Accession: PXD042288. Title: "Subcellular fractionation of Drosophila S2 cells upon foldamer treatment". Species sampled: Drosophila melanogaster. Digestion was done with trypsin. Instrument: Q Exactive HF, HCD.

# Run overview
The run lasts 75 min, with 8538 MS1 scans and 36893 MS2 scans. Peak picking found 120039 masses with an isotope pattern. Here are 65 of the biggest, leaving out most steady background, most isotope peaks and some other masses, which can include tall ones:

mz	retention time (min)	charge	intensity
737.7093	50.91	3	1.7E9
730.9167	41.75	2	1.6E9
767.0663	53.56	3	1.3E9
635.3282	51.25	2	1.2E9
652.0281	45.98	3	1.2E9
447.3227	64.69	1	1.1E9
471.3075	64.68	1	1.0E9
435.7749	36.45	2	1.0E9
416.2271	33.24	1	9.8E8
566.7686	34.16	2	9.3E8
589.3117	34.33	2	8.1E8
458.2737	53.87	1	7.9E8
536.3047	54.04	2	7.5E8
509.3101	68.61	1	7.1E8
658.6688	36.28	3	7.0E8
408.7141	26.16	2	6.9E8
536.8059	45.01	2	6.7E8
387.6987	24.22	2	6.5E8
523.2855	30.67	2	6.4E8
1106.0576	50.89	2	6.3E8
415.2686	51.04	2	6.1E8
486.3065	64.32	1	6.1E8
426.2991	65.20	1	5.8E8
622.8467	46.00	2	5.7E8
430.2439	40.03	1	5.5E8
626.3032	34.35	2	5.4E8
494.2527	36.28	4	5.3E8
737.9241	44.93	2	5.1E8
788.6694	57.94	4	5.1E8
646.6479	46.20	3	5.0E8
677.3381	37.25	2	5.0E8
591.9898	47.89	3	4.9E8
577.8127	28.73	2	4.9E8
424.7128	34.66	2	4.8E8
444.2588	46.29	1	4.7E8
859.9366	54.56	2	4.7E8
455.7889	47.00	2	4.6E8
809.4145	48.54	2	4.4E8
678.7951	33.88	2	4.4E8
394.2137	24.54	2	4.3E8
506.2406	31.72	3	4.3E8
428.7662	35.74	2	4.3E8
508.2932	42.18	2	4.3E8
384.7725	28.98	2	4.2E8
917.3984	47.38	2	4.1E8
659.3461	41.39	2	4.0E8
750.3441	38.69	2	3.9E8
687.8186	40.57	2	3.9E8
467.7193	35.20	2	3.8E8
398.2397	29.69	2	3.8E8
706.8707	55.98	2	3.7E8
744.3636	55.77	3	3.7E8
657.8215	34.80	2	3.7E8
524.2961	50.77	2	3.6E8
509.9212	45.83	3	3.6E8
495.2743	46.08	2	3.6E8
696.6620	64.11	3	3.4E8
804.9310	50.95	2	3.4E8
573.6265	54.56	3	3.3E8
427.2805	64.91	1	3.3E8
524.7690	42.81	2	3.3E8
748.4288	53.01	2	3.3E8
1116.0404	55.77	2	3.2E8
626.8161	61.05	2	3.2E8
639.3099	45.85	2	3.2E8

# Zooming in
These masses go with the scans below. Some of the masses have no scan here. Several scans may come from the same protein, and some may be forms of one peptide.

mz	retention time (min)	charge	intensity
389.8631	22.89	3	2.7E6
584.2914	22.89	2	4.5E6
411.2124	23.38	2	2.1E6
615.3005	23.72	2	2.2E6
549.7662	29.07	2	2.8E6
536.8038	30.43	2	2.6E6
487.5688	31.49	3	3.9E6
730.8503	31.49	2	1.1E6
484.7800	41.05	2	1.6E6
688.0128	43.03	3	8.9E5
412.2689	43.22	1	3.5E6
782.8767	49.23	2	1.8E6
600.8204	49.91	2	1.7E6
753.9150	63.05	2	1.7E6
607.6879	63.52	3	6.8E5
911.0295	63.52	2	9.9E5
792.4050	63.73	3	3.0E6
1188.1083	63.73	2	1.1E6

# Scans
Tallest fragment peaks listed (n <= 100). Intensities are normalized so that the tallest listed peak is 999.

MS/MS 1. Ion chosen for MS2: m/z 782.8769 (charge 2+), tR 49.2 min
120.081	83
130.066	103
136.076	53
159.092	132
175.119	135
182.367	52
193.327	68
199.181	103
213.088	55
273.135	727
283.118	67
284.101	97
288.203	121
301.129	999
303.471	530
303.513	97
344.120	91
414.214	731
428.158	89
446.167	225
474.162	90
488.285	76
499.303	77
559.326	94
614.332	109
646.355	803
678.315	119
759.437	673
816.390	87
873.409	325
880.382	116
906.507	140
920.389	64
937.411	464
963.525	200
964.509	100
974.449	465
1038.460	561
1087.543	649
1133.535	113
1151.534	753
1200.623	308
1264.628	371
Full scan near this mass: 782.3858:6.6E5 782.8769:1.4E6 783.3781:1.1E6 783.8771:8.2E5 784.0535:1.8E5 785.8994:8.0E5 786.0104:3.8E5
What it could be:
  NWILTGSDDM[+15.9949]QIR, probability 99%
Labelled peaks:
159.092  imm. W
175.119  y1
273.135  a2
283.118  b2-H2O
284.101  b2-NH3
288.203  y2
301.129  b2
414.214  b3
816.390  y7-CH4SO
873.409  y8-CH4SO
880.382  y7
920.389  y8-NH3
937.411  y8
974.449  y9-CH4SO
1038.460  y9
1087.543  y10-CH4SO
1133.535  y10-H2O
1151.534  y10
1200.623  y11-CH4SO
1264.628  y11

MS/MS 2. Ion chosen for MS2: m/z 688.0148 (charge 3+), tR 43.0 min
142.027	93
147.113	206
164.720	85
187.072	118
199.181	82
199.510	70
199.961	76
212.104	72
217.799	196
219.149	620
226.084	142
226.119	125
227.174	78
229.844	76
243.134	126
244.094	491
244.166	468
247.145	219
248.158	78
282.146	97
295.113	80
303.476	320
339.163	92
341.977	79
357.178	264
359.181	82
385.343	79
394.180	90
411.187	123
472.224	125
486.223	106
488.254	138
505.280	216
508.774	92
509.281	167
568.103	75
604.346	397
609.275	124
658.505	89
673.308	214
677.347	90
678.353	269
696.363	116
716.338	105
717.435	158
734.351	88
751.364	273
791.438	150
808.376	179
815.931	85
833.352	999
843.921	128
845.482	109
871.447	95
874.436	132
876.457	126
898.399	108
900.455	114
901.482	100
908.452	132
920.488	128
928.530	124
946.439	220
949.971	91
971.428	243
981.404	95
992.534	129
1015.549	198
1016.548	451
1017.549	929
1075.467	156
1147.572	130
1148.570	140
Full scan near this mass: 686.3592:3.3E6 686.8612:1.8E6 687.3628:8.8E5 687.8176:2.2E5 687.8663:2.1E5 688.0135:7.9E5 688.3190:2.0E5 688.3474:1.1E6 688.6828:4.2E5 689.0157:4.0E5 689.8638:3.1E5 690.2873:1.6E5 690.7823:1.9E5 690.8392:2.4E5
What it could be:
  VFEGHTHYVM[+15.9949]QIVFNPK, probability 99%
Labelled peaks:
147.113  y1
219.149  a2
244.166  y2
247.145  b2
486.223  b8²⁺
488.254  y4-NH3
505.280  y4
604.346  y5
609.275  b10²⁺
673.308  b11²⁺
696.363  y11²⁺
717.435  y6
808.376  b7
843.921  y14²⁺
845.482  y7
908.452  y15²⁺
928.530  y8-CH4SO
971.428  b8
992.534  y8

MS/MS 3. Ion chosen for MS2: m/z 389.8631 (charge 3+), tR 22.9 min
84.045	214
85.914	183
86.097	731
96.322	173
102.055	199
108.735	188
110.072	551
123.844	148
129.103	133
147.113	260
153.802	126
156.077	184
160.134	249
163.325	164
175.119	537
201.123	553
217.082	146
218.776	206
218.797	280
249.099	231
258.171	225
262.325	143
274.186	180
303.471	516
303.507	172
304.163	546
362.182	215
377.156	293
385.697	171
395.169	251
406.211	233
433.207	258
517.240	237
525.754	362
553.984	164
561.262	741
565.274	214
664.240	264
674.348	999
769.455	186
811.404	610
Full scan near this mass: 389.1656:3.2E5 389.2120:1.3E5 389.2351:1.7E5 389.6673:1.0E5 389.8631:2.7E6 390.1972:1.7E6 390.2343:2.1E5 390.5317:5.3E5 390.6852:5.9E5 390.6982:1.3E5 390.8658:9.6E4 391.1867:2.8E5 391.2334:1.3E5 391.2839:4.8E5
What it could be:
  VEQHLQEER, probability 99%
Labelled peaks:
84.045  imm. E-H2O
86.097  imm. L/I
102.055  imm. E
110.072  imm. H
175.119  y1
201.123  a2
304.163  y2
377.156  EQH-H2O internal
395.169  EQH internal
406.211  y6²⁺
433.207  y3
525.754  y8-H2O²⁺
561.262  y4
674.348  y5
811.404  y6

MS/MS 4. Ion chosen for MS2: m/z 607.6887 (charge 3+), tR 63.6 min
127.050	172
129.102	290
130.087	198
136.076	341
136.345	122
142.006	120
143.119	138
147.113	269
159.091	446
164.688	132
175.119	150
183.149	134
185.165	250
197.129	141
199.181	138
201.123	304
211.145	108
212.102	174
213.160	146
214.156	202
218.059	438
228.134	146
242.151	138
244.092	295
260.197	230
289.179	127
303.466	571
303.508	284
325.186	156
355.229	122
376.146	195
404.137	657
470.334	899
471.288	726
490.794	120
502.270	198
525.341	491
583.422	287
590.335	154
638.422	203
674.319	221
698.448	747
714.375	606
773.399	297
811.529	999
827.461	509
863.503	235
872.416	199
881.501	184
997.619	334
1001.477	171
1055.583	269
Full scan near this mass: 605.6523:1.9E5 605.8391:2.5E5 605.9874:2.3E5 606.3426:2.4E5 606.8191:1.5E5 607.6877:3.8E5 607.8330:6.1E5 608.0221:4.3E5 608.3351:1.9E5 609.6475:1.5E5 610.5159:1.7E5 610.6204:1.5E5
What it could be:
  QILLGIQDLLNEPNIK, probability 99%
Labelled peaks:
129.102  y1-H2O
130.087  y1-NH3
147.113  y1
214.156  a2
242.151  b2
260.197  y2
325.186  PNI internal
355.229  b3
471.288  y4
525.341  b5
638.422  b6
714.375  y6
827.461  y7
863.503  b8-H2O
881.501  b8
1055.583  y9

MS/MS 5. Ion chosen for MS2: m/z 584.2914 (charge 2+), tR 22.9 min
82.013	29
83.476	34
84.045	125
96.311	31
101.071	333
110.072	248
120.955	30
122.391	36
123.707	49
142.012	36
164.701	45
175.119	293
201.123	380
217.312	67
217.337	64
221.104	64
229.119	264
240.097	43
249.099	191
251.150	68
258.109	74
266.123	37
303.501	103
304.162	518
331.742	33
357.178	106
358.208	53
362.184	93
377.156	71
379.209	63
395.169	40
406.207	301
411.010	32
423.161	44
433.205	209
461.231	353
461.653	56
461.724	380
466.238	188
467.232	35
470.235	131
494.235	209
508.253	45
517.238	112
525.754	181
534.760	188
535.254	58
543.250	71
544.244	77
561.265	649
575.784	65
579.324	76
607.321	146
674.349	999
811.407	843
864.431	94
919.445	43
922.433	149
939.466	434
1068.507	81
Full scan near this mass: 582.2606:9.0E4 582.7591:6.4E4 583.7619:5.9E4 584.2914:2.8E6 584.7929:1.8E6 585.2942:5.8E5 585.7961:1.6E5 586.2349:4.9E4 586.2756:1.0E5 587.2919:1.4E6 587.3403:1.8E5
Same neutral mass as scan 3, in a different charge state and at about the same time. The peaks in common include scan 3's y1, y2, y3, y4, y5, y6 and y6²⁺.
What it could be:
  VEQHLQEER, probability 99%
Labelled peaks:
84.045  imm. E-H2O
101.071  imm. Q
110.072  imm. H
175.119  y1
201.123  a2
229.119  b2
240.097  EQ-H2O internal
251.150  HL internal
258.109  EQ internal
266.123  QH internal
304.162  y2
357.178  b3
377.156  EQH-H2O internal
379.209  QHL internal
395.169  EQH internal
406.207  y6²⁺
433.205  y3
461.231  y7-H2O²⁺
461.724  y7-NH3²⁺
470.235  y7²⁺
494.235  b4
508.253  EQHL internal
525.754  y8-H2O²⁺
534.760  y8²⁺
543.250  y4-H2O
561.265  y4
575.784  prec-NH3²⁺
579.324  a5
607.321  b5
674.349  y5
811.407  y6
864.431  b7
922.433  y7-NH3
939.466  y7
1068.507  y8

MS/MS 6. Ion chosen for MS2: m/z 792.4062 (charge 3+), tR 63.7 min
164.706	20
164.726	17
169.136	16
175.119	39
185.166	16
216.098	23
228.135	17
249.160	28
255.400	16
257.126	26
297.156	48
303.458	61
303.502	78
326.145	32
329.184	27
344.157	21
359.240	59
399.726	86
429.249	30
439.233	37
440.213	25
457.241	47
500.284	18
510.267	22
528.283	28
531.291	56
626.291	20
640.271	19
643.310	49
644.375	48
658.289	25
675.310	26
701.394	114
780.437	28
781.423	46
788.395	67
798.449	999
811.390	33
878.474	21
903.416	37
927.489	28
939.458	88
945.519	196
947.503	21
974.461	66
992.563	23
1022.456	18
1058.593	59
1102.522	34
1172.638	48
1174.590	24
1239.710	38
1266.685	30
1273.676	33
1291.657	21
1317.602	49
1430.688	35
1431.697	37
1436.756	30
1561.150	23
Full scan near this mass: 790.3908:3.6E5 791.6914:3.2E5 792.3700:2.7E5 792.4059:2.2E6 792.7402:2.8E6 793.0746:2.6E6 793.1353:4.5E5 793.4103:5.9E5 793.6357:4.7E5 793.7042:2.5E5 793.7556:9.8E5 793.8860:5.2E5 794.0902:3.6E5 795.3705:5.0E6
What it could be:
  AGQSLADPAQYTNLFPGLGDALR, probability 99%
Labelled peaks:
175.119  y1
216.098  QS internal
228.135  NL internal
257.126  b3
297.156  PAQ internal
326.145  b4-H2O
329.184  QSL internal
344.157  b4
359.240  y3
399.726  y8²⁺
429.249  a5
439.233  b5-H2O
440.213  b5-NH3
457.241  b5
500.284  a6
510.267  b6-H2O
528.283  b6
531.291  y5
643.310  b7
644.375  y6
675.310  PAQYTN internal
701.394  y7
780.437  y8-H2O
781.423  y8-NH3
798.449  y8
811.390  b9
927.489  y9-H2O
939.458  b10
945.519  y9
1058.593  y10
1102.522  b11
1172.638  y11
1273.676  y12
1317.602  b13
1430.688  b14
1431.697  b14+i
1436.756  y13

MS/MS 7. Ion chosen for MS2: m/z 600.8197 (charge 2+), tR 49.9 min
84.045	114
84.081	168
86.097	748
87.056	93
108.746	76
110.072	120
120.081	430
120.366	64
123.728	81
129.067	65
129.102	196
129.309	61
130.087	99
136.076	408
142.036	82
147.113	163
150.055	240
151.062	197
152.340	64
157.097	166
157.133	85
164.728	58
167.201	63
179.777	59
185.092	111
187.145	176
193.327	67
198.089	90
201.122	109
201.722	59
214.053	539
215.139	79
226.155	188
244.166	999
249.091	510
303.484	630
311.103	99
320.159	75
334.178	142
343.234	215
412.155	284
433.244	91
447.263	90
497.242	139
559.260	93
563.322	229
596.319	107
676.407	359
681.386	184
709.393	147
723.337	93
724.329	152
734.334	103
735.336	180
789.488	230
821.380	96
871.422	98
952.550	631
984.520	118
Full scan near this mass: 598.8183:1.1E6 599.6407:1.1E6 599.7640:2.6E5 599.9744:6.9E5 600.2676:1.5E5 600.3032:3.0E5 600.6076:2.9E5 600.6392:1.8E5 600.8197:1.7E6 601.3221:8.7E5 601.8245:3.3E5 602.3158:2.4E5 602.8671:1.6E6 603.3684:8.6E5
What it could be:
  TM[+15.9949]YLLGYVPK, probability 99%
Labelled peaks:
84.081  imm. K-NH3
86.097  imm. L/I
129.102  y1-H2O
130.087  y1-NH3
136.076  imm. Y
147.113  y1
185.092  b2-CH4SO
226.155  y2-H2O
244.166  y2
249.091  b2
320.159  GYV internal
334.178  LGY internal
343.234  y3
412.155  b3
433.244  LGYV internal
447.263  YLLG internal
563.322  y5
676.407  y6
789.488  y7
952.550  y8

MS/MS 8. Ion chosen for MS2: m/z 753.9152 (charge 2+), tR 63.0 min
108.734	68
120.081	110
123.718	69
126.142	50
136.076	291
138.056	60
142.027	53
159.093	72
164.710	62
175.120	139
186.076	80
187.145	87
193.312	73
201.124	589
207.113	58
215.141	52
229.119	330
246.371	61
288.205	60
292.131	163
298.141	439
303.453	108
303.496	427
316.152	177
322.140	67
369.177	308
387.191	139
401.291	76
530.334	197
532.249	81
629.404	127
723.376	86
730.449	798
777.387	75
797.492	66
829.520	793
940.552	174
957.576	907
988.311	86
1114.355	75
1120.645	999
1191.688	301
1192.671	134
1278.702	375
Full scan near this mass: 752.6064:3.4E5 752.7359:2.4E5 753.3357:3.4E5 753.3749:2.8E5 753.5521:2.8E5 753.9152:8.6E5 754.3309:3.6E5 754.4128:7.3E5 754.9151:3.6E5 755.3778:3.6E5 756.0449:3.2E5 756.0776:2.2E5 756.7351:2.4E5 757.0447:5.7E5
What it could be:
  DLSAYQVTVELLR, probability 99%
Labelled peaks:
136.076  imm. Y
175.120  y1
201.124  a2
229.119  b2
288.205  y2
292.131  YQ internal
298.141  b3-H2O
316.152  b3
322.140  SAY internal
369.177  b4-H2O
387.191  b4
401.291  y3
530.334  y4
532.249  b5-H2O
629.404  y5
730.449  y6
777.387  b7
829.520  y7
940.552  y8-NH3
957.576  y8
1120.645  y9
1191.688  y10
1278.702  y11

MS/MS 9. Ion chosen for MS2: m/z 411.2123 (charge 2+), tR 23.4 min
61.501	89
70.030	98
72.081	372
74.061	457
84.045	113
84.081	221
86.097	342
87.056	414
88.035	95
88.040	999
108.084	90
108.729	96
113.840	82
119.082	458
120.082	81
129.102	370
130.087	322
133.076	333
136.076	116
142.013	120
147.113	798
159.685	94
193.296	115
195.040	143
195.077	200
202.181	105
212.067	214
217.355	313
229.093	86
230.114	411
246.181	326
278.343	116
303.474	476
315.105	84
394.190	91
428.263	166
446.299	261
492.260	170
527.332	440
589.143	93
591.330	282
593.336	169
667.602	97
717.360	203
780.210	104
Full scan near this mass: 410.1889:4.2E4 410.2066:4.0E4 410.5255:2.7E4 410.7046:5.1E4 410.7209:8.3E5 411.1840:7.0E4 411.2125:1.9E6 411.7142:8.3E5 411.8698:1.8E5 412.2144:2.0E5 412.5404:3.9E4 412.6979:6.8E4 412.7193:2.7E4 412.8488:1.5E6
What it could be:
  NNM[+15.9949]SLVK, probability 98%
Labelled peaks:
72.081  imm. V
84.081  imm. K-NH3
86.097  imm. L/I
87.056  a1
129.102  y1-H2O
130.087  y1-NH3
147.113  y1
212.067  b2-NH3
229.093  b2
246.181  y2
446.299  y4
593.336  y5

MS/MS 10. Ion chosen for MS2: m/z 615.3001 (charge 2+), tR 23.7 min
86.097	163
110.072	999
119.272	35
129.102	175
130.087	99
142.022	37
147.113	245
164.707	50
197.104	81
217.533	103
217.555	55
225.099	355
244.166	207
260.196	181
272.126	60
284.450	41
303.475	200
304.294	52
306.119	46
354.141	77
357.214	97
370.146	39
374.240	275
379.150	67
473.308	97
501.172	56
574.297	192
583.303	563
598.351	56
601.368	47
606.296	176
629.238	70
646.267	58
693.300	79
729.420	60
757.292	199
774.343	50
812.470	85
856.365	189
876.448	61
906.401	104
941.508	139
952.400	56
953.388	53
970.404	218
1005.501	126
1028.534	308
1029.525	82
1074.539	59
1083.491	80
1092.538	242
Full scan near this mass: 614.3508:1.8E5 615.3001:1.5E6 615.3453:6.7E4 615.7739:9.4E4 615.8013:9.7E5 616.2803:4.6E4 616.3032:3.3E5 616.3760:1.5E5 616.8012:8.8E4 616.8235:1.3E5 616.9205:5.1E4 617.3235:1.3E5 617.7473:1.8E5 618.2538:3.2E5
What it could be:
  HSEM[+15.9949]QQVNLK, probability 99%
Labelled peaks:
86.097  imm. L/I
110.072  imm. H
129.102  y1-H2O
130.087  y1-NH3
147.113  y1
197.104  a2
225.099  b2
260.196  y2
306.119  b5-H2O²⁺
354.141  b3
357.214  y3-NH3
370.146  b6-H2O²⁺
374.240  y3
379.150  b6²⁺
473.308  y4
501.172  b4
583.303  prec-CH4SO²⁺
601.368  y5
606.296  prec-H2O²⁺
629.238  b5
693.300  b6-CH4SO
729.420  y6
757.292  b6
856.365  b7
876.448  y7
906.401  b8-CH4SO
941.508  y8-CH4SO
952.400  b8-H2O
953.388  b8-NH3
970.404  b8
1005.501  y8
1028.534  y9-CH4SO
1074.539  y9-H2O
1083.491  b9
1092.538  y9

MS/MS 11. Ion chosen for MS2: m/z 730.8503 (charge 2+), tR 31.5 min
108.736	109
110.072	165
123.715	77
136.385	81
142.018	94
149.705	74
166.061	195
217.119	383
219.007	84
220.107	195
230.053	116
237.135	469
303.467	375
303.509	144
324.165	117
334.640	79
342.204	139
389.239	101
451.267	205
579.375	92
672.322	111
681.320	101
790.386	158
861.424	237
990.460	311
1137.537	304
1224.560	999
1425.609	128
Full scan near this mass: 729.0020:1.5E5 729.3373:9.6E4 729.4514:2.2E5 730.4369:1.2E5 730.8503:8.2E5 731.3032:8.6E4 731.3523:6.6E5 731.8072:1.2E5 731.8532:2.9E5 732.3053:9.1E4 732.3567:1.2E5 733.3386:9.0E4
What it could be:
  VHSFEAHSDYLR, probability 99%
Labelled peaks:
110.072  imm. H
237.135  b2
324.165  b3
451.267  y3
681.320  y11²⁺
790.386  y6
861.424  y7
990.460  y8
1137.537  y9
1224.560  y10

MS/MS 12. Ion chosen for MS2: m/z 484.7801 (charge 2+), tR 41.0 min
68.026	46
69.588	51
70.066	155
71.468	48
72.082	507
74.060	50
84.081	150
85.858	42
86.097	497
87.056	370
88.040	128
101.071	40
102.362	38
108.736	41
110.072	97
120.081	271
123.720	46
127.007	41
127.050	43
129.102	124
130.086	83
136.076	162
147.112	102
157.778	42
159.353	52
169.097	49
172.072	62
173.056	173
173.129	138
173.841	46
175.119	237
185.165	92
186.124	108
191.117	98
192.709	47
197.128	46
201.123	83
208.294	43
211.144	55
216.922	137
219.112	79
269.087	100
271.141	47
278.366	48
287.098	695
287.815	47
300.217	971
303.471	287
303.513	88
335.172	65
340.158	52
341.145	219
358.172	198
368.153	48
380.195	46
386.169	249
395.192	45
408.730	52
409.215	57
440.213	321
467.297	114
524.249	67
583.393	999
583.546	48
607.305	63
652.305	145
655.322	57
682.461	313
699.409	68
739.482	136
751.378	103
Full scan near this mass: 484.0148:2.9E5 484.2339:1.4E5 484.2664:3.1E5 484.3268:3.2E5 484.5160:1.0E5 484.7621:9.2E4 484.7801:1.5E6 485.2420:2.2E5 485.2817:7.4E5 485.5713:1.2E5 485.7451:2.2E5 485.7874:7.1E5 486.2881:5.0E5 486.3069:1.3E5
What it could be:
  DGNVVPLVR, probability 95%
Labelled peaks:
70.066  imm. P
72.082  imm. V
86.097  imm. L/I
87.056  imm. N
88.040  a1
172.072  GN internal
173.056  b2
175.119  y1
197.128  VP internal
211.144  PL internal
269.087  b3-H2O
271.141  GNV internal
287.098  b3
358.172  a4
368.153  b4-H2O
386.169  b4
467.297  y4-NH3
583.393  y5
682.461  y6

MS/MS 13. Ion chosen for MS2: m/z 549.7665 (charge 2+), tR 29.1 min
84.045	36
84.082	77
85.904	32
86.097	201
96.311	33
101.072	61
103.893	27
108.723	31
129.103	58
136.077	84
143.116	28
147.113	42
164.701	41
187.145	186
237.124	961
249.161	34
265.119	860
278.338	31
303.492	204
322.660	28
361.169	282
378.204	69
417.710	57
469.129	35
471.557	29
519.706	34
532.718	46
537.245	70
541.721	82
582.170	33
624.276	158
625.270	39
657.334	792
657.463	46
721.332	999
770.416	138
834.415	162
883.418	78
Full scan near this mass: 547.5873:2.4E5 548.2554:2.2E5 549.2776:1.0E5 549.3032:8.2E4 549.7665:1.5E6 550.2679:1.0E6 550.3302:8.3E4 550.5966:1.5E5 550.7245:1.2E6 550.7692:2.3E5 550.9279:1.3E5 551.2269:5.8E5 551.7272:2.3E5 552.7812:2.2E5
What it could be:
  TYLPSQM[+15.9949]SR, probability 99%
Labelled peaks:
84.045  imm. Q-NH3
86.097  imm. L/I
101.072  imm. Q
136.077  imm. Y
237.124  a2
265.119  b2
361.169  y6²⁺
378.204  b3
417.710  y7²⁺
537.245  y4
624.276  y5
657.334  y6-CH4SO
721.332  y6
770.416  y7-CH4SO
834.415  y7

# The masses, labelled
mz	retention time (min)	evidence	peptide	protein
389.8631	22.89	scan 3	VEQHLQEER	beta'COP
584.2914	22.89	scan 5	VEQHLQEER	beta'COP
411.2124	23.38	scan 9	NNM[+15.9949]SLVK	beta'COP
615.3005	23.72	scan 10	HSEM[+15.9949]QQVNLK	beta'COP
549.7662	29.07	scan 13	TYLPSQM[+15.9949]SR	beta'COP
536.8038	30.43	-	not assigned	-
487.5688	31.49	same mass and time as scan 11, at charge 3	VHSFEAHSDYLR	beta'COP
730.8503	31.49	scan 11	VHSFEAHSDYLR	beta'COP
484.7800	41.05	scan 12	DGNVVPLVR	LD21269p (Q9VSI1)
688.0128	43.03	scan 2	VFEGHTHYVM[+15.9949]QIVFNPK	beta'COP
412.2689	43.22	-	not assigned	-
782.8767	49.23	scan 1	NWILTGSDDM[+15.9949]QIR	beta'COP
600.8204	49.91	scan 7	TM[+15.9949]YLLGYVPK	beta'COP
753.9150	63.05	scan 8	DLSAYQVTVELLR	LD21269p (Q9VSI1)
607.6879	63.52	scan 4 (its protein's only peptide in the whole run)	QILLGIQDLLNEPNIK	lwr (rests on one peptide)
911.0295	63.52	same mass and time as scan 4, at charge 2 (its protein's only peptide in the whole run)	QILLGIQDLLNEPNIK	lwr (rests on one peptide)
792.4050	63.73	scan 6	AGQSLADPAQYTNLFPGLGDALR	beta'COP
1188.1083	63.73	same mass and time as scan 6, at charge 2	AGQSLADPAQYTNLFPGLGDALR	beta'COP

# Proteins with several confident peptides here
- Scans 1, 2, 3, 5, 6, 7, 9, 10, 11 and 13: 9 peptides of Coatomer subunit beta' (beta'COP, O62621). These scans cover residues 70-82, 92-103, 137-153, 320-329, 562-571, 683-689, 762-770 and 786-817 of its 914 residues.
- Scans 8 and 12: 2 peptides of LD21269p (Dmel\CG7182, Q9VSI1). These scans cover residues 124-136 and 501-509 of its 513 residues.